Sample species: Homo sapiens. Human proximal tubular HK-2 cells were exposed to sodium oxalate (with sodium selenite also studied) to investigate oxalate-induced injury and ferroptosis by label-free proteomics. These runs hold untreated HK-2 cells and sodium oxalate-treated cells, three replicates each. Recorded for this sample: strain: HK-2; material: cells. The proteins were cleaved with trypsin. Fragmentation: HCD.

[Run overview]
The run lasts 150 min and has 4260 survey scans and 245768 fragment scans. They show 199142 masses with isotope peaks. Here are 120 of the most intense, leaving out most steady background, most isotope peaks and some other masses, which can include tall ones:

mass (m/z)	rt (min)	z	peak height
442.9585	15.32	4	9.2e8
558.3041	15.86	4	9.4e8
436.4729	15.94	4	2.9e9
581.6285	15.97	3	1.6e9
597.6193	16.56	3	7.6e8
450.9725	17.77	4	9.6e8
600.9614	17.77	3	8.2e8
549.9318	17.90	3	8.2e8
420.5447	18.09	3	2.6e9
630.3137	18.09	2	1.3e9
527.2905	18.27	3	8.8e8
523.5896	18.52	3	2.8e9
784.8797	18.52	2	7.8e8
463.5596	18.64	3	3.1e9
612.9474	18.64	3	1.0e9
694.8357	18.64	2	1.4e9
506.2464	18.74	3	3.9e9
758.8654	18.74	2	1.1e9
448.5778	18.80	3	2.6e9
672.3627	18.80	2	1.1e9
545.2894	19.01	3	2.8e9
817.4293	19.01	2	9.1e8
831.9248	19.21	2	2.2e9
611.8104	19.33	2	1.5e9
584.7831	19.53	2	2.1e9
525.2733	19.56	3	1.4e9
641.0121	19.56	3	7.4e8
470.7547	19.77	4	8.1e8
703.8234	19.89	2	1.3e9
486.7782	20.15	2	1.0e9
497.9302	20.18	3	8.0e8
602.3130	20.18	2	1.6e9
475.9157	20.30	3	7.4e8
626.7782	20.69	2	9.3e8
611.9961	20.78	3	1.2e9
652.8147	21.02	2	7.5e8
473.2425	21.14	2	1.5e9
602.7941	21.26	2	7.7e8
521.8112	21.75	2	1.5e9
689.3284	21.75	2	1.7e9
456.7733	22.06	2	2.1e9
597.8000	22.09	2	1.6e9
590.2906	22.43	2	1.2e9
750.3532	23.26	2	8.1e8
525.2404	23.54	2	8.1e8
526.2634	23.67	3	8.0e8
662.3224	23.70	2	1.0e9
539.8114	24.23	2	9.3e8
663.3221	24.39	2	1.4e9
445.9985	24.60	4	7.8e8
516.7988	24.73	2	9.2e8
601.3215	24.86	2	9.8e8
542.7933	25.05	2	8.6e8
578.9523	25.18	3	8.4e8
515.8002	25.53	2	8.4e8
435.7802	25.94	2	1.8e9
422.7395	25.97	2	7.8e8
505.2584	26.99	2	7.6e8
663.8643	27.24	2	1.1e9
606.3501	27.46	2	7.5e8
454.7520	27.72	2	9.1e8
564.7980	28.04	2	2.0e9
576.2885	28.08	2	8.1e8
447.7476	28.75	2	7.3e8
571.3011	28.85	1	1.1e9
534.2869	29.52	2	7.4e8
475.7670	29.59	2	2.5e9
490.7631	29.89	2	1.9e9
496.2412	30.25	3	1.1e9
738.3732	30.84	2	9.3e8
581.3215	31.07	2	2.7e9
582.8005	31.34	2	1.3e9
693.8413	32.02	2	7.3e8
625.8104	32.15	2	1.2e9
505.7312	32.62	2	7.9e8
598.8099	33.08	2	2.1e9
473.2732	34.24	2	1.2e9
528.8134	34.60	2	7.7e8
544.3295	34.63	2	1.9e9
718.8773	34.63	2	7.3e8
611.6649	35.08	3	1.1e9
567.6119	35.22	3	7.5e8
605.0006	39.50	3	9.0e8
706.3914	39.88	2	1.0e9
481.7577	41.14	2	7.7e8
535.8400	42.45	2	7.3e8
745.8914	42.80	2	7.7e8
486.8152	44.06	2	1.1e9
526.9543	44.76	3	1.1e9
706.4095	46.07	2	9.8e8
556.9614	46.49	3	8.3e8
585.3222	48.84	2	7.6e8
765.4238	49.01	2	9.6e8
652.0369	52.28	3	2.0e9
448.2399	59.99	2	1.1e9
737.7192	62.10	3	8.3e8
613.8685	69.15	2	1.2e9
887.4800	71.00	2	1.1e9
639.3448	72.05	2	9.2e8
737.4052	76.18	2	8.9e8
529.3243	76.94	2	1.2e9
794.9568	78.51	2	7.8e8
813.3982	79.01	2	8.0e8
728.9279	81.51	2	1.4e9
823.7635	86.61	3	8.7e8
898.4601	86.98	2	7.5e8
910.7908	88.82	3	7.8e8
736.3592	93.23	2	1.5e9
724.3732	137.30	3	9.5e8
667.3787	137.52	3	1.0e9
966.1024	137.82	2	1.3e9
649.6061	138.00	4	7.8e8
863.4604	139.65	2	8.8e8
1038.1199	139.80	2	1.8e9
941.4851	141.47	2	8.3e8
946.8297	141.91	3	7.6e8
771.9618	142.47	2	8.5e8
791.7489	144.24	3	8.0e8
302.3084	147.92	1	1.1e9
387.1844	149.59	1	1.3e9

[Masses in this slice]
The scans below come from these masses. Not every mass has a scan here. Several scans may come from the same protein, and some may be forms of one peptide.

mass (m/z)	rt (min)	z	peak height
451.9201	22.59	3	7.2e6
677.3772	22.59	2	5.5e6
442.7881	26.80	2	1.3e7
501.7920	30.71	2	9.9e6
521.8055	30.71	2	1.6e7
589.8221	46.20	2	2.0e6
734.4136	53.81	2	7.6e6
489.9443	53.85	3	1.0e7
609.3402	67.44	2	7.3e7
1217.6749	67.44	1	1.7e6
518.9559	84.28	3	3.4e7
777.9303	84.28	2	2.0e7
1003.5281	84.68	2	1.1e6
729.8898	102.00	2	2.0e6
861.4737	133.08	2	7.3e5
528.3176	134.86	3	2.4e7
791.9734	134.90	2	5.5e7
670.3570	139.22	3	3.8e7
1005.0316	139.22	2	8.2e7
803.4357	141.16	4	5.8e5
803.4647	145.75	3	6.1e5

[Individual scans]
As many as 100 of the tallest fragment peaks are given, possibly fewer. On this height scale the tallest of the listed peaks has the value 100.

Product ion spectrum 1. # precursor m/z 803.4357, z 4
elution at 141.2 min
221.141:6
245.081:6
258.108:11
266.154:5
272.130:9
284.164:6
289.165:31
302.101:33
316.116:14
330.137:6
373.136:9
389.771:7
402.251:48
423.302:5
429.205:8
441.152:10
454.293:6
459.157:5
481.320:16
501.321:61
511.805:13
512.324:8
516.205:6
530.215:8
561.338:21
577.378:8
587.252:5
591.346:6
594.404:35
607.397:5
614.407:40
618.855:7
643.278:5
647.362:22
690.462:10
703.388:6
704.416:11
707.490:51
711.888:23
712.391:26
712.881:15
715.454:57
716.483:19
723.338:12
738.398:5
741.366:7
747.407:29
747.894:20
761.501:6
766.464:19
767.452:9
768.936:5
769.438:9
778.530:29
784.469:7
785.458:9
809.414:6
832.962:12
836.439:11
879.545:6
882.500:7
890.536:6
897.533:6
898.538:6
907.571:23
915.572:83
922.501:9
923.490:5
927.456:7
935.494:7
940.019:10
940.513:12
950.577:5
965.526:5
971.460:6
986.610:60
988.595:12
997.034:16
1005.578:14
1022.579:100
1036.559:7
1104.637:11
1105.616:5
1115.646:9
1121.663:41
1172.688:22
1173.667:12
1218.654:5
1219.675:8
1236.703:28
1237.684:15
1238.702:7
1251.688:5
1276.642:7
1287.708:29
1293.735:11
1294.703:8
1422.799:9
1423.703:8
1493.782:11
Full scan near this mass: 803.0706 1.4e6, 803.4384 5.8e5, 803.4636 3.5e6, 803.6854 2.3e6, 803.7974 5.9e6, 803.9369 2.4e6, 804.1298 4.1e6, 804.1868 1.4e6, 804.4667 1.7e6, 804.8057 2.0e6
Possible identities:
1) KEELIAILDHFNIQVDNPVSVLTQEMSK | high, 90%
Interpreted peaks: 703.388 [b_12-H2O^2]; 712.391 [b_12^2]; 723.338 [y_6]; 768.936 [b_13^2]; 769.438 [b_13^2 isotope]; 832.962 [b_14^2]; 882.500 [b_15^2]; 935.494 [y_8]; 940.019 [b_16^2]; 940.513 [b_16^2 isotope]; 997.034 [b_17^2]; 1036.559 [b_18-H2O^2]; 1218.654 [y_11]

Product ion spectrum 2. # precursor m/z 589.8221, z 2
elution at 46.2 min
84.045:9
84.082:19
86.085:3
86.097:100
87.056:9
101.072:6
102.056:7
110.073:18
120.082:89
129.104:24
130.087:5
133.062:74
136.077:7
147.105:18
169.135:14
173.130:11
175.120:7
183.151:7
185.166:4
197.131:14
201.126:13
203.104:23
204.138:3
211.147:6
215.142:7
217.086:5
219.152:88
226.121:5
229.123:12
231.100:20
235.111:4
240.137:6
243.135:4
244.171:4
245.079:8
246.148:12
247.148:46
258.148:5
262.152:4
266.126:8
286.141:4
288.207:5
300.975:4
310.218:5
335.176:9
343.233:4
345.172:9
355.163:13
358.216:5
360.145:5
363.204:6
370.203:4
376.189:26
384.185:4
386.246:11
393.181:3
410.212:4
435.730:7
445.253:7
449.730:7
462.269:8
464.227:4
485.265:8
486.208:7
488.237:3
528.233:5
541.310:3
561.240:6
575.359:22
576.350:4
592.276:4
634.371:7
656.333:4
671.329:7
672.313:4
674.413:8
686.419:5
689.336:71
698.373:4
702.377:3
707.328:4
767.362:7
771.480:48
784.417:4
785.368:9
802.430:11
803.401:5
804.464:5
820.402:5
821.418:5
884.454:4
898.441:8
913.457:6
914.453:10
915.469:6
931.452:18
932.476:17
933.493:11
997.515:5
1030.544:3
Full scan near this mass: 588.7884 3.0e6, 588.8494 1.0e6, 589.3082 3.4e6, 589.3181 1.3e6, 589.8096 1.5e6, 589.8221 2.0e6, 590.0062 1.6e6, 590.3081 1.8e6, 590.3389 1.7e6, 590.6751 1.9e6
Possible identities: no confident match

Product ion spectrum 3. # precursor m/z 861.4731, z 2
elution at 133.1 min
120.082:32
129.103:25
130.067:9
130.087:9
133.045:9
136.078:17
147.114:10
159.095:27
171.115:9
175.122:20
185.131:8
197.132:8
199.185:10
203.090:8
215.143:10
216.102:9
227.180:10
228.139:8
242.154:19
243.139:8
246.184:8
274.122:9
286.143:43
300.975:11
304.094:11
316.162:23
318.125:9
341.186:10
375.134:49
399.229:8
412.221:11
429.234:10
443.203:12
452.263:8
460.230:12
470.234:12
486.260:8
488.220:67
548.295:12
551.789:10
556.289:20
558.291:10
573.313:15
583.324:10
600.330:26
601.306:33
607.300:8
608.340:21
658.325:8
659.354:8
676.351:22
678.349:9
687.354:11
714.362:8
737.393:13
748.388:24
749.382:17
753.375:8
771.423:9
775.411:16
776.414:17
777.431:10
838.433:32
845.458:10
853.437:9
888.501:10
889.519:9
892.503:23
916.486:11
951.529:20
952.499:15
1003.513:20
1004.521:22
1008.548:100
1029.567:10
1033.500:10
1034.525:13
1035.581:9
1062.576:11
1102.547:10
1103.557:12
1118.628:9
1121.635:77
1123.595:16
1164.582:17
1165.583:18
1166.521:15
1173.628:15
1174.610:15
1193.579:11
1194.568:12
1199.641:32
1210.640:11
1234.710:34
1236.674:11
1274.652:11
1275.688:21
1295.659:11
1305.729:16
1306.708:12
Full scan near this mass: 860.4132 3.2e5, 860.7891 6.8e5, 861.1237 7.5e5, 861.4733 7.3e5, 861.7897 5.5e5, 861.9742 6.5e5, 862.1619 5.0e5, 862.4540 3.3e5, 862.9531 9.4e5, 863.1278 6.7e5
Possible identities:
1) IGDMAILGITESFQVK | very high, 99%
Interpreted peaks: 120.082 [imm F]; 129.103 [y_1-H2O]; 130.087 [y_1-NH3]; 147.114 [y_1]; 171.115 [b_2]; 246.184 [y_2]; 286.143 [b_3]; 460.230 [a_5]; 488.220 [b_5]; 573.313 [a_6]; 601.306 [b_6]; 608.340 [y_5]; 737.393 [y_6]; 771.423 [b_8]; 776.414 [y_14^2]; 838.433 [y_7]; 951.529 [y_8]; 1008.548 [y_9]; 1121.635 [y_10]; 1234.710 [y_11]; 1305.729 [y_12]

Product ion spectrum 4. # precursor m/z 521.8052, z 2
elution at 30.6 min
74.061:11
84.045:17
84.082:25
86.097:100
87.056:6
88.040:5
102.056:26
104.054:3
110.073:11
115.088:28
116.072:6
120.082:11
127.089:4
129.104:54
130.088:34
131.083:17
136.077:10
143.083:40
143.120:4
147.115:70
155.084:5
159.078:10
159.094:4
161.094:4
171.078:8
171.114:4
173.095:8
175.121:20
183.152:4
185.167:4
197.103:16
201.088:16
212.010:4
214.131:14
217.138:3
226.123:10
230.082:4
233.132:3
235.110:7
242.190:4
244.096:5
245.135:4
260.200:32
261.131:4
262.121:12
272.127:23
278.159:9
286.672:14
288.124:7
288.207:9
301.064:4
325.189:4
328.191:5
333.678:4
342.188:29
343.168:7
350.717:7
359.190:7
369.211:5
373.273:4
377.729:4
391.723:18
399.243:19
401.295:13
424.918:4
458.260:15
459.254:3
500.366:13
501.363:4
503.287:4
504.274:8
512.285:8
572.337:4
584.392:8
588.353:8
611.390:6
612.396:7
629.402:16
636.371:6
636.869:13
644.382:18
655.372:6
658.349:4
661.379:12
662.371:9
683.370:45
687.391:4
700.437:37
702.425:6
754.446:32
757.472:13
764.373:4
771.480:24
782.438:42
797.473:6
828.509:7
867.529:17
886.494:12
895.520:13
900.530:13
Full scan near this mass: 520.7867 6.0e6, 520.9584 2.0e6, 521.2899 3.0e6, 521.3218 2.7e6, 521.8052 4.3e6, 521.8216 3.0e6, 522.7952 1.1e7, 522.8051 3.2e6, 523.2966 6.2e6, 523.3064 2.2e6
Possible identities:
1) AAEAAEVILR | very high, 99%
Interpreted peaks: 84.045 [imm E-H2O]; 86.097 [imm L/I]; 102.056 [imm E]; 115.088 [a_2]; 143.083 [b_2]; 175.121 [y_1]; 272.127 [b_3]; 288.207 [y_2]; 343.168 [b_4]; 350.717 [y_6^2]; 377.729 [y_7-NH3^2]; 401.295 [y_3]; 500.366 [y_4]; 611.390 [y_5-H2O]; 629.402 [y_5]; 700.437 [y_6]; 754.446 [y_7-NH3]; 771.480 [y_7]; 900.530 [y_8]

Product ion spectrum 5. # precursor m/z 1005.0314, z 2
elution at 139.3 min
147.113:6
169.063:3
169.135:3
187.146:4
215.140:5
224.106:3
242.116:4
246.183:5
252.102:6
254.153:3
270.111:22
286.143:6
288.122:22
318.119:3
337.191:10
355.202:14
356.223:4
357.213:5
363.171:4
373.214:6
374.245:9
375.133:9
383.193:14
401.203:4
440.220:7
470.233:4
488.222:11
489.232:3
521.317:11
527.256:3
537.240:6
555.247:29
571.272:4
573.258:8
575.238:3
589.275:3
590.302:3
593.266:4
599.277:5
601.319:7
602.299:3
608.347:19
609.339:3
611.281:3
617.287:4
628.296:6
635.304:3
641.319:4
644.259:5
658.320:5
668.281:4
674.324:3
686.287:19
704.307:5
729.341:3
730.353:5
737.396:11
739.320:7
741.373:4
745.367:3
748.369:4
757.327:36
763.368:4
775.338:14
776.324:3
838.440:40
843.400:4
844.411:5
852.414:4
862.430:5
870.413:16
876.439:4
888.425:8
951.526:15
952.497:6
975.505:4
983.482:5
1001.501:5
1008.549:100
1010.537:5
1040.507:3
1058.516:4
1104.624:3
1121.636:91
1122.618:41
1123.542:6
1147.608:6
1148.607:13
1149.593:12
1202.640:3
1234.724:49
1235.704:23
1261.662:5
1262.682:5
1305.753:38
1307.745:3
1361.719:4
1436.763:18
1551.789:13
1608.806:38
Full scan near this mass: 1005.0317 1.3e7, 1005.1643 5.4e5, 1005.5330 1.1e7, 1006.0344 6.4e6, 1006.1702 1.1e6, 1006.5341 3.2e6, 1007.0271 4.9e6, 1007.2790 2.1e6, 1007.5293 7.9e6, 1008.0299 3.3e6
Compared with scan 3, this peptide measures about 287.12 Da heavier. The peaks in common include that scan's y_5, y_6, y_7, y_8, y_9, y_10, y_11 and y_12. Moved by the same mass: scan 3's b_3 to 573.258 (b_6 here), b_5 to 775.338 (b_8 here), b_6 to 888.425 (b_9 here), b_8 to 1058.516 (b_11 here).
Possible identities:
1) EGTIGDMAILGITESFQVK | very high, 99%
Interpreted peaks: 147.113 [y_1]; 169.063 [b_2-H2O]; 187.146 [int TI-CO]; 215.140 [int TI]; 246.183 [y_2]; 270.111 [b_3-H2O]; 286.143 [int IGD]; 288.122 [b_3]; 357.213 [y_3-NH3]; 363.171 [int SFQ]; 373.214 [a_4]; 374.245 [y_3]; 383.193 [b_4-H2O]; 401.203 [b_4]; 440.220 [b_5-H2O]; 521.317 [y_4]; 555.247 [b_6-H2O]; 573.258 [b_6]; 608.347 [y_5]; 609.339 [y_11-NH3^2]; 686.287 [b_7-H2O]; 704.307 [b_7]; 737.396 [y_6]; 757.327 [b_8-H2O]; 775.338 [b_8]; 838.440 [y_7]; 870.413 [b_9-H2O]; 888.425 [b_9]; 951.526 [y_8]; 983.482 [b_10-H2O]; 1001.501 [b_10]; 1008.549 [y_9]; 1040.507 [b_11-H2O]; 1058.516 [b_11]; 1104.624 [y_10-NH3]; 1121.636 [y_10]; 1234.724 [y_11]; 1305.753 [y_12]

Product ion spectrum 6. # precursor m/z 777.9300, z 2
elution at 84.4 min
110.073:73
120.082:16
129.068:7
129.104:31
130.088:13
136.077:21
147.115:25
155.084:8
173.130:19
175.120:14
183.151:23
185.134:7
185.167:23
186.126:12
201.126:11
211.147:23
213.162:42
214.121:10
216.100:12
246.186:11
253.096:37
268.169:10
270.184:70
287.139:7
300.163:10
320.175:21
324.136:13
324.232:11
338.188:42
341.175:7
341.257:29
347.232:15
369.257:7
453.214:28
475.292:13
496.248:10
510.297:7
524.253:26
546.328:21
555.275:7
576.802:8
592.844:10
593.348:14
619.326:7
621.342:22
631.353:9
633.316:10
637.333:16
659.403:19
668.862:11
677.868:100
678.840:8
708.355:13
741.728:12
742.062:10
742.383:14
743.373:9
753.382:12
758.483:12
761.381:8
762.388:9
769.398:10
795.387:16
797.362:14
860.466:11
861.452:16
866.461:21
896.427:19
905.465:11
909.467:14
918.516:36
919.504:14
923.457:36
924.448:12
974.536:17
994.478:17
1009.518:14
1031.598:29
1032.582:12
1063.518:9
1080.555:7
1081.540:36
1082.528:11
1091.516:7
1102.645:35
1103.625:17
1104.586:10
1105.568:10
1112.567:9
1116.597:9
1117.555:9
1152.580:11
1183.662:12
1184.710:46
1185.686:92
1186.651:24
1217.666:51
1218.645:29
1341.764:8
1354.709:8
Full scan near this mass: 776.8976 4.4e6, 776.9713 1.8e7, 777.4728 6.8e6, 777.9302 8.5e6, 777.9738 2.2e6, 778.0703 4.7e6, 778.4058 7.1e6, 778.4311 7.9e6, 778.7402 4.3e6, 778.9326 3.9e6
Possible identities:
1) SLHDALC(cam)VLAQTVK | very high, 99%
Interpreted peaks: 110.073 [imm H]; 129.104 [y_1-H2O]; 130.088 [y_1-NH3]; 147.115 [y_1]; 173.130 [a_2]; 201.126 [b_2]; 246.186 [y_2]; 320.175 [b_3-H2O]; 324.136 [int HDA]; 338.188 [b_3]; 347.232 [y_3]; 453.214 [b_4]; 475.292 [y_4]; 496.248 [b_9-H2O^2]; 524.253 [b_5]; 546.328 [y_5]; 619.326 [b_6-H2O]; 637.333 [b_6]; 659.403 [y_6]; 668.862 [y_12-H2O^2]; 677.868 [y_12^2]; 758.483 [y_7]; 769.398 [precursor-NH3^2]; 797.362 [b_7]; 896.427 [b_8]; 918.516 [y_8]; 1009.518 [b_9]; 1031.598 [y_9]; 1080.555 [b_10]; 1102.645 [y_10]; 1217.666 [y_11]; 1354.709 [y_12]
Probable co-eluting peptide: GPLLEDGALSQAVSAGASSPEFTK (3+, m/z 778.07): 155.084 [b_2]; 268.169 [b_3]; 510.297 [b_5]; 753.382 [b_8]; 923.457 [y_9]

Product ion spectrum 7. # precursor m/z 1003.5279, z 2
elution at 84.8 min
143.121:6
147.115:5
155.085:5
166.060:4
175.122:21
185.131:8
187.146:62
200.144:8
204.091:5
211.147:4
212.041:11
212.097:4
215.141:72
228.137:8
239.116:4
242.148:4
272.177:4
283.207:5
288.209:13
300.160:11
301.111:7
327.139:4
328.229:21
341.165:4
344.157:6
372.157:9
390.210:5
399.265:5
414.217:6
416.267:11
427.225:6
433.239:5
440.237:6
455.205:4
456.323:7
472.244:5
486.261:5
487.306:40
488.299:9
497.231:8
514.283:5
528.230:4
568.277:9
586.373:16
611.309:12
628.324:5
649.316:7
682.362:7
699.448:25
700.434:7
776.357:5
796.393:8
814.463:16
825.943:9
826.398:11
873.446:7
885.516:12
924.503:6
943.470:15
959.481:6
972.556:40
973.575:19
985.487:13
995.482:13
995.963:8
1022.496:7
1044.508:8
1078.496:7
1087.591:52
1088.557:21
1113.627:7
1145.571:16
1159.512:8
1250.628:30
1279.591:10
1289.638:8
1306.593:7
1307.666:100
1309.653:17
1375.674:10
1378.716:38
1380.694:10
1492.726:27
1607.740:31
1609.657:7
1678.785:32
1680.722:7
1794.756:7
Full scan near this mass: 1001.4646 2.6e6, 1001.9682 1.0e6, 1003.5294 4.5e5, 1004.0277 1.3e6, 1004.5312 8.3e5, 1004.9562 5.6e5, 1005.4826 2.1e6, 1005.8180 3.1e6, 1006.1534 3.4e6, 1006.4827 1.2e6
Possible identities:
1) TIIADNAGYDSADLVAQLR | very high, 99%
Interpreted peaks: 175.122 [y_1]; 185.131 [int IA]; 187.146 [a_2]; 215.141 [b_2]; 288.209 [y_2]; 300.160 [int IAD]; 328.229 [b_3]; 399.265 [b_4]; 416.267 [y_3]; 487.306 [y_4]; 514.283 [b_5]; 586.373 [y_5]; 611.309 [b_6-NH3]; 628.324 [b_6]; 699.448 [y_6]; 814.463 [y_7]; 885.516 [y_8]; 972.556 [y_9]; 1087.591 [y_10]; 1250.628 [y_11]; 1289.638 [y_12-H2O]; 1307.666 [y_12]; 1378.716 [y_13]; 1492.726 [y_14]; 1607.740 [y_15]; 1678.785 [y_16]

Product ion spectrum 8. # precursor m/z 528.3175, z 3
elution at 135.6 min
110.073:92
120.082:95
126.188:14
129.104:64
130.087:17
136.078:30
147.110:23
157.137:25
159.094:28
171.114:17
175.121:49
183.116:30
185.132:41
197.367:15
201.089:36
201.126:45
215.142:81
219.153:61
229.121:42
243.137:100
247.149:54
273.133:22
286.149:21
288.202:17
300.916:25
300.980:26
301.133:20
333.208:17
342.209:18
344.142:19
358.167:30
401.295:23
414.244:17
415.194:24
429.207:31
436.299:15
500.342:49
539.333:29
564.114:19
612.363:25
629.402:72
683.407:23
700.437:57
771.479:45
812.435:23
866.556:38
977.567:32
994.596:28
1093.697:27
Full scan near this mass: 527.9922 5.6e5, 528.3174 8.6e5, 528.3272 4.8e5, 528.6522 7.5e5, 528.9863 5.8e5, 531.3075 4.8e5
Against scan 4, the neutral mass is about 540.33 Da heavier. Shared peaks include scan 4's y_1, y_2, y_5, y_6 and y_7. Moved by the same mass: that scan's b_2 to 683.407 (b_7 here).
Possible identities:
1) QVLLSAAEAAEVILR | very high, 99%
Interpreted peaks: 175.121 [y_1]; 288.202 [y_2]; 342.209 [y_6-NH3^2]; 436.299 [b_4-H2O]; 612.363 [b_6]; 629.402 [y_5]; 683.407 [b_7]; 700.437 [y_6]; 771.479 [y_7]; 812.435 [b_8]

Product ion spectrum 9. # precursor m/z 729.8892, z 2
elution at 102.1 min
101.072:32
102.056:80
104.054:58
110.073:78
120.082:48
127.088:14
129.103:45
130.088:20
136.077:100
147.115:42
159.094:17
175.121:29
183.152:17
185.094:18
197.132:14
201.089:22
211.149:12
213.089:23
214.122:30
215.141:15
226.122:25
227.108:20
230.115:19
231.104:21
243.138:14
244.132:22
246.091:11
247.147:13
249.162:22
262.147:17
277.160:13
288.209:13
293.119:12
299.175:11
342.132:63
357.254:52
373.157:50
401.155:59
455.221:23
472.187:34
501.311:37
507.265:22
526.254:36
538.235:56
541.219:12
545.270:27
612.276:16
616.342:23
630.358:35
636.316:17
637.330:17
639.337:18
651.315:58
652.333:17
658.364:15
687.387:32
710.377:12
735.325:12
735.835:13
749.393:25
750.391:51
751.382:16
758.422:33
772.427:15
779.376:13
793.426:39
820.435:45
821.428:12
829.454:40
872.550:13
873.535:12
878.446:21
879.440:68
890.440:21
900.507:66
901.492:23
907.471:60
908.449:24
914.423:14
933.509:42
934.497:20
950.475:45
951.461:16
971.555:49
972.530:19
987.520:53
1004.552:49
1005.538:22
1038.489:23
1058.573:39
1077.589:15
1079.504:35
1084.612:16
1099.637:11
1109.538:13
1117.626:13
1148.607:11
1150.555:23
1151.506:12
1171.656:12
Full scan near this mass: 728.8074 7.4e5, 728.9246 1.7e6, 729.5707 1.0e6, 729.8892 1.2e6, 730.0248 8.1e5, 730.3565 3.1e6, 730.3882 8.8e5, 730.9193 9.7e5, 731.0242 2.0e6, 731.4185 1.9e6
Possible identities:
1) DPELALAIESC(cam)LK | very high, 99%
Interpreted peaks: 102.056 [imm E]; 129.103 [y_1-H2O]; 130.088 [y_1-NH3]; 147.115 [y_1]; 185.094 [a_2]; 213.089 [b_2]; 342.132 [b_3]; 455.221 [b_4]; 507.265 [y_4]; 526.254 [b_5]; 636.316 [y_5]; 639.337 [b_6]; 710.377 [b_7]; 749.393 [y_6]; 820.435 [y_7]; 933.509 [y_8]; 934.497 [b_9-H2O]; 987.520 [y_9-NH3]; 1004.552 [y_9]; 1099.637 [y_10-H2O]; 1117.626 [y_10]

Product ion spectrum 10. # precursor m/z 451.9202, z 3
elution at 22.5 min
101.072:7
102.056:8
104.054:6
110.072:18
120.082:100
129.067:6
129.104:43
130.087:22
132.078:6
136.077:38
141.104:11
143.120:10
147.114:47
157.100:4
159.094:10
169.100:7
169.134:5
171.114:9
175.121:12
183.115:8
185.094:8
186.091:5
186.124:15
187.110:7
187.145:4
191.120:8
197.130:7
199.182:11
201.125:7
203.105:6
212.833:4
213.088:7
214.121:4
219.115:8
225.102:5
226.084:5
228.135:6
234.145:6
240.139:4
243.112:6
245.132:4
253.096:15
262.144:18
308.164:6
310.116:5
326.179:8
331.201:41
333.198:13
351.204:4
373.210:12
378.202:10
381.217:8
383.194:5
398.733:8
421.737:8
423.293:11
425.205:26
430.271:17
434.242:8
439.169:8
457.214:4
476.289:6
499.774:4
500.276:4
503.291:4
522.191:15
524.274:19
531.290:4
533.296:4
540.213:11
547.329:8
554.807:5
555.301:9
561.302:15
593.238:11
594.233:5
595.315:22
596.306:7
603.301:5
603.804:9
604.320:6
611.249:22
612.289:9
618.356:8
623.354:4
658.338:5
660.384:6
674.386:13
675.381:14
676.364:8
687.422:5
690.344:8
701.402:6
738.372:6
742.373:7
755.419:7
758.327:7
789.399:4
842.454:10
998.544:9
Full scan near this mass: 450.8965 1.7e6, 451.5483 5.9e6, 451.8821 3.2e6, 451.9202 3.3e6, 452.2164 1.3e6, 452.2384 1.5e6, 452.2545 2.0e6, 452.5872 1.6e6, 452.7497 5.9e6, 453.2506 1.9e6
Possible identities:
1) INQGVSHALTWK | very high, 99%
Interpreted peaks: 101.072 [imm Q]; 110.072 [imm H]; 129.104 [y_1-H2O]; 130.087 [y_1-NH3]; 147.114 [y_1]; 159.094 [imm W]; 228.135 [b_2]; 333.198 [y_2]; 421.737 [y_7^2]; 434.242 [y_3]; 499.774 [y_9^2]; 500.276 [y_9^2 isotope]; 547.329 [y_4]; 554.807 [y_10-H2O^2]; 555.301 [y_10-NH3^2]; 595.315 [b_11-H2O^2]; 604.320 [b_11^2]; 618.356 [y_5]; 755.419 [y_6]; 789.399 [b_8-H2O]; 842.454 [y_7]; 998.544 [y_9]

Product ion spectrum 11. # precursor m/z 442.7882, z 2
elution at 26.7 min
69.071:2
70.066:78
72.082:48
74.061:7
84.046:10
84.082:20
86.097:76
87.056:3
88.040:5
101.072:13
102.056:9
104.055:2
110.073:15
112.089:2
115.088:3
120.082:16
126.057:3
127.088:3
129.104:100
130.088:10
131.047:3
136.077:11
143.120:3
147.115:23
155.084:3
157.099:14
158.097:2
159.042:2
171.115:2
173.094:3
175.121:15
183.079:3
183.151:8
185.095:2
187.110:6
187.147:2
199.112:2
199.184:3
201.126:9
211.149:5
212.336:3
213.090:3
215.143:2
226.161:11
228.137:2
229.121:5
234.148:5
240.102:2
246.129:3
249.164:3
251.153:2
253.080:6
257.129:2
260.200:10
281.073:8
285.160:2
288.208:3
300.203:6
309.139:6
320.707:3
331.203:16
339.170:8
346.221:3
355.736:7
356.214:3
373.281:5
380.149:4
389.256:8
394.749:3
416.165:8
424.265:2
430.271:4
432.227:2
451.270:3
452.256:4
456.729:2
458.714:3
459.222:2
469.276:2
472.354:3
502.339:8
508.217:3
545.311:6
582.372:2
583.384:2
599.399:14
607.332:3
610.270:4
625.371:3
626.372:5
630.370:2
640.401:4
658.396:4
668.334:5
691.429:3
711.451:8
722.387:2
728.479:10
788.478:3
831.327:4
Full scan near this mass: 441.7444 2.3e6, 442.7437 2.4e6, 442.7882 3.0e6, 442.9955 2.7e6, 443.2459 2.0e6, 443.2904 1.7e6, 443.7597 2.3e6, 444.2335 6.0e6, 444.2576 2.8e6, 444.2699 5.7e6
Possible identities:
1) GVQQVLLK | moderate, 75%
Interpreted peaks: 72.082 [imm V]; 84.046 [imm Q-NH3]; 84.082 [imm K-NH3]; 86.097 [imm L/I]; 101.072 [imm Q]; 129.104 [a_2]; 130.088 [y_1-NH3]; 147.115 [y_1]; 157.099 [b_2]; 260.200 [y_2]; 285.160 [b_3]; 373.281 [y_3]; 472.354 [y_4]; 583.384 [y_5-NH3]; 625.371 [b_6]; 711.451 [y_6-NH3]; 728.479 [y_6]

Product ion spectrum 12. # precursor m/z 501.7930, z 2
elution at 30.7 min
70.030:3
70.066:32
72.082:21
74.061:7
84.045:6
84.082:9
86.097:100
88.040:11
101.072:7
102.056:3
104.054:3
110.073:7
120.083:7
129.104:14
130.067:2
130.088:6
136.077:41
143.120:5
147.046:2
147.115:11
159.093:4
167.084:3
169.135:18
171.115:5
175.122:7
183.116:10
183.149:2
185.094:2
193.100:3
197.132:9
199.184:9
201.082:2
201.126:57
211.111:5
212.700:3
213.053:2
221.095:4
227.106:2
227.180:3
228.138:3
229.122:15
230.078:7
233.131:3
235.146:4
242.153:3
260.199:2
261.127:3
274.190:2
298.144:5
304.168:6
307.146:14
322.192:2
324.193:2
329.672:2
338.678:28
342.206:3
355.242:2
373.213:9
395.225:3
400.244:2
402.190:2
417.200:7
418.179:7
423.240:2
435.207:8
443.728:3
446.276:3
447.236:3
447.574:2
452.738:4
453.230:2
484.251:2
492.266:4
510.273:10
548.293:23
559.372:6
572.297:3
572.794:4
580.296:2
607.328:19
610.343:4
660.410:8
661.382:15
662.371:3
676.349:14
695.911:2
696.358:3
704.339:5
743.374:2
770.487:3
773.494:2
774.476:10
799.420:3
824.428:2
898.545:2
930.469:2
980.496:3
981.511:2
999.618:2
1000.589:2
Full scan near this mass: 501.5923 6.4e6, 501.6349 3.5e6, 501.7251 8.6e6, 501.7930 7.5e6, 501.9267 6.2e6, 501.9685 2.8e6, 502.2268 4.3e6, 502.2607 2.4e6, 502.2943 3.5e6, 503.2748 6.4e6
Possible identities:
1) EVIILQC(cam)K | very high, 99%
Interpreted peaks: 72.082 [imm V]; 84.045 [imm E-H2O]; 84.082 [imm K-NH3]; 86.097 [imm L/I]; 101.072 [imm Q]; 102.056 [a_1]; 129.104 [y_1-H2O]; 130.088 [y_1-NH3]; 147.115 [y_1]; 201.126 [a_2]; 211.111 [b_2-H2O]; 229.122 [b_2]; 307.146 [y_2]; 324.193 [b_3-H2O]; 342.206 [b_3]; 417.200 [y_3-H2O]; 418.179 [y_3-NH3]; 435.207 [y_3]; 548.293 [y_4]; 661.382 [y_5]

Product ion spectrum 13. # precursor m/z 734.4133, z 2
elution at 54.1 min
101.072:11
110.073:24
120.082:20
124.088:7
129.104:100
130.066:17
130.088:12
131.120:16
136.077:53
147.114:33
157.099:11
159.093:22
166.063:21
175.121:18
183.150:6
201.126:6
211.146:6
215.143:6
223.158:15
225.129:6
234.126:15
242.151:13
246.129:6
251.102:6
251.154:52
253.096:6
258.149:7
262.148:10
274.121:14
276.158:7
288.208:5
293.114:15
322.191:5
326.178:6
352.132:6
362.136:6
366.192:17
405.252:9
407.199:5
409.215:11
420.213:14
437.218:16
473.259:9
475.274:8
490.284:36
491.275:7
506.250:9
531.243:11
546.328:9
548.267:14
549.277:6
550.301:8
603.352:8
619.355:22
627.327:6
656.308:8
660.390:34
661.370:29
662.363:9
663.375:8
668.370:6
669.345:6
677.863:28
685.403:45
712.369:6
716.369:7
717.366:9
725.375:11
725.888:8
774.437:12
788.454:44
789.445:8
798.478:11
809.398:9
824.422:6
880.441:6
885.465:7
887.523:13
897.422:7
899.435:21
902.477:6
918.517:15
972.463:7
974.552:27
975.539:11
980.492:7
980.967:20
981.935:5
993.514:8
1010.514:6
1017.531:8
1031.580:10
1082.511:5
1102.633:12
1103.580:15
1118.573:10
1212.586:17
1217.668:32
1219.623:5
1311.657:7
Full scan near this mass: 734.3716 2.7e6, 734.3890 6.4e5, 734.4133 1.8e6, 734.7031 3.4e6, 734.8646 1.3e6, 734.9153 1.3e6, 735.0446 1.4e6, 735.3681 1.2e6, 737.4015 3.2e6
Relative to scan 6, this peptide measures about 87.03 Da lighter. The peaks in common include scan 6's y_1, y_5, y_8, y_9, y_10, y_11 and y_12^2. Shifted by that mass: that scan's b_3 to 251.154 (b_2 here), b_5 to 437.218 (b_4 here), b_6 to 550.301 (b_5 here), b_8 to 809.398 (b_7 here), b_10 to 993.514 (b_9 here).
Possible identities:
1) LHDALC(cam)VLAQTVK | very high, 99%
Interpreted peaks: 101.072 [imm Q]; 110.073 [imm H]; 129.104 [y_1-H2O]; 130.088 [y_1-NH3]; 147.114 [y_1]; 223.158 [a_2]; 251.154 [b_2]; 437.218 [b_4]; 546.328 [y_5]; 550.301 [b_5]; 669.345 [y_12-NH3^2]; 677.863 [y_12^2]; 725.888 [precursor-NH3^2]; 809.398 [b_7]; 918.517 [y_8]; 993.514 [b_9]; 1031.580 [y_9]; 1102.633 [y_10]; 1103.580 [b_10-H2O]; 1217.668 [y_11]

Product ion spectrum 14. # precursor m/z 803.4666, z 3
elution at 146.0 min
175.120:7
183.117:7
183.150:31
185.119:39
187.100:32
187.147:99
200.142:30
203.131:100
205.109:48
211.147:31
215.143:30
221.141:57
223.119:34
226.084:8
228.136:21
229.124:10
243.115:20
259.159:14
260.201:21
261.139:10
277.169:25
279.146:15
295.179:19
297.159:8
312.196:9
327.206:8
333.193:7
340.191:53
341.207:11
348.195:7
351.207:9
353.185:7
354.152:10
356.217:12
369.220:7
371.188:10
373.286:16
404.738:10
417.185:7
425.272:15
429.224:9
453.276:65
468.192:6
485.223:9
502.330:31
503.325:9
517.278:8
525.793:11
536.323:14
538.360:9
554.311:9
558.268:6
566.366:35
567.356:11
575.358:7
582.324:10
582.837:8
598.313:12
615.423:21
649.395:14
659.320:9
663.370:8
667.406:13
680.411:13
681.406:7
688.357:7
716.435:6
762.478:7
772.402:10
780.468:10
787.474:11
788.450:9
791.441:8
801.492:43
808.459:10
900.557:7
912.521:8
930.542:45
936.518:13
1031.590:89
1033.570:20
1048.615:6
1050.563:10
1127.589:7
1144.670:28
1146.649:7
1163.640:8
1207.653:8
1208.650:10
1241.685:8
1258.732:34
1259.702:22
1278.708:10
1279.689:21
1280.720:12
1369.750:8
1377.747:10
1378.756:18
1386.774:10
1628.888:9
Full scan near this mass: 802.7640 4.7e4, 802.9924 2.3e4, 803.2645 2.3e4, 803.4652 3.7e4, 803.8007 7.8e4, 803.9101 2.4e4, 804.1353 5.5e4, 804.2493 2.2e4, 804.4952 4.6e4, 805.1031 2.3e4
Possible identities:
1) TLPLELINQQNLTEWIEILK | very high, 99%
Interpreted peaks: 187.147 [y_3^2]; 215.143 [b_2]; 260.201 [y_2]; 312.196 [b_3]; 340.191 [int PLE]; 373.286 [y_3]; 417.185 [int TEW]; 425.272 [b_4]; 453.276 [int LPLE]; 502.330 [y_4]; 536.323 [b_5-H2O]; 554.311 [b_5]; 566.366 [int PLELI]; 615.423 [y_5]; 649.395 [b_6-H2O]; 667.406 [b_6]; 680.411 [int PLELIN]; 762.478 [b_7-H2O]; 801.492 [y_6]; 912.521 [y_7-H2O]; 930.542 [y_7]; 1031.590 [y_8]; 1144.670 [y_9]; 1241.685 [y_10-NH3]; 1258.732 [y_10]; 1369.750 [y_11-NH3]; 1386.774 [y_11]; 1628.888 [y_13]

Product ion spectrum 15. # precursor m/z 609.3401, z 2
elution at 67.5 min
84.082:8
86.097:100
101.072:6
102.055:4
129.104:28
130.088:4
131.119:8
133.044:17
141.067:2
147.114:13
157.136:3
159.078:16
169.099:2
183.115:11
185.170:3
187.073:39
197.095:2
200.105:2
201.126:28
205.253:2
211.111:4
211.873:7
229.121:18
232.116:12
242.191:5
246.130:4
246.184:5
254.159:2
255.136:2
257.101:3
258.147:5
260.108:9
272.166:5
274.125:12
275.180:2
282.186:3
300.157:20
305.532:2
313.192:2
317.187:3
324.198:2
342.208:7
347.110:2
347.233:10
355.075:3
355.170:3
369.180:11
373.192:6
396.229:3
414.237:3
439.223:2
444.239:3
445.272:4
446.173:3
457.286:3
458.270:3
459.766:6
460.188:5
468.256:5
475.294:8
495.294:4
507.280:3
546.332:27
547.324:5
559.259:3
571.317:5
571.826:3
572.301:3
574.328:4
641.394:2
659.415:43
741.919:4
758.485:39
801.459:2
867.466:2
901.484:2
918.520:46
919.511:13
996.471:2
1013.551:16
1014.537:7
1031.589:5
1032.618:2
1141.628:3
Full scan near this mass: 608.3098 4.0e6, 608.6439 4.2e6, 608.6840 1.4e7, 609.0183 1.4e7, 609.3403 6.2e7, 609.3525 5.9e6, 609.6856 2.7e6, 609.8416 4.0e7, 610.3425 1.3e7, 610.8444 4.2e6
Relative to scan 13, the neutral mass is about 250.15 Da lighter. Shared peaks include that scan's y_1, y_5, y_8 and y_9. Shifted by that mass: that scan's b_4 to 187.073 (b_2 here), b_5 to 300.157 (b_3 here), b_7 to 559.259 (b_5 here).
Possible identities:
1) DALC(cam)VLAQTVK | very high, 99%
Interpreted peaks: 84.082 [imm K-NH3]; 86.097 [imm L/I]; 101.072 [imm Q]; 129.104 [y_1-H2O]; 130.088 [y_1-NH3]; 133.044 [imm C(cam)]; 147.114 [y_1]; 159.078 [a_2]; 183.115 [int TV-H2O]; 187.073 [b_2]; 200.105 [int AQ]; 201.126 [int TV]; 232.116 [int C(cam)V-CO]; 246.130 [int LC(cam)-CO]; 246.184 [y_2]; 260.108 [int C(cam)V]; 272.166 [a_3]; 274.125 [int LC(cam)]; 300.157 [b_3]; 313.192 [int LAQ]; 347.233 [y_3]; 373.192 [int LC(cam)V]; 414.237 [int LAQT]; 457.286 [y_4-H2O]; 458.270 [y_4-NH3]; 459.766 [y_8^2]; 460.188 [b_4]; 475.294 [y_4]; 546.332 [y_5]; 559.259 [b_5]; 641.394 [y_6-H2O]; 659.415 [y_6]; 758.485 [y_7]; 901.484 [y_8-NH3]; 918.520 [y_8]; 1031.589 [y_9]

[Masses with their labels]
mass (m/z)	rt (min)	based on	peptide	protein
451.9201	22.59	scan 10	INQGVSHALTWK	IPO7
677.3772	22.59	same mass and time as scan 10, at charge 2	INQGVSHALTWK	IPO7
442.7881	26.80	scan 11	GVQQVLLK (uncertain)	IPO7, if the peptide is right
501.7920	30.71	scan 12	EVIILQC(cam)K	IPO7 (or a close relative)
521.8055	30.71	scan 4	AAEAAEVILR	CCT2
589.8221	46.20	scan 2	no label	-
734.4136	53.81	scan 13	LHDALC(cam)VLAQTVK	CCT2
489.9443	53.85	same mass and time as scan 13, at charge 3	LHDALC(cam)VLAQTVK	CCT2
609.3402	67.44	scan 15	DALC(cam)VLAQTVK	CCT2
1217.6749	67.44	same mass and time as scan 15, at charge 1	DALC(cam)VLAQTVK	CCT2
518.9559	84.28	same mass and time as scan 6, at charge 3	SLHDALC(cam)VLAQTVK	CCT2
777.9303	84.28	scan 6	SLHDALC(cam)VLAQTVK	CCT2
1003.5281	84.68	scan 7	TIIADNAGYDSADLVAQLR	CCT2
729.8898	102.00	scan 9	DPELALAIESC(cam)LK	SMC6
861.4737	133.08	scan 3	IGDMAILGITESFQVK	CCT2
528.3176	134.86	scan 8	QVLLSAAEAAEVILR	CCT2
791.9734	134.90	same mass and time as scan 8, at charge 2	QVLLSAAEAAEVILR	CCT2
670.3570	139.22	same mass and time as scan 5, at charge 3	EGTIGDMAILGITESFQVK	CCT2
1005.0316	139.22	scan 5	EGTIGDMAILGITESFQVK	CCT2
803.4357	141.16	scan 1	KEELIAILDHFNIQVDNPVSVLTQEMSK	SMC6
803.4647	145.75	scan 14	TLPLELINQQNLTEWIEILK	IPO7

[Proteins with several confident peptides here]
- Scans 1 and 9: 2 peptides of Structural maintenance of chromosomes protein 6 (SMC6, Q96SB8). These scans cover residues 168-195 and 516-528 of its 1091 residues.
- Scans 3, 4, 5, 6, 7, 8, 13 and 15: 8 peptides of T-complex protein 1 subunit beta (CCT2, P78371). These scans cover residues 389-402, 448-466, 482-500 and 502-516 of its 535 residues.
- Scans 10, 12 and 14: 3 peptides of Importin-7 (IPO7, O95373). These scans cover residues 214-233, 329-340 and 743-750 of its 1038 residues. 1 of the peptides could also come from a close relative. Scan 11 may belong here too.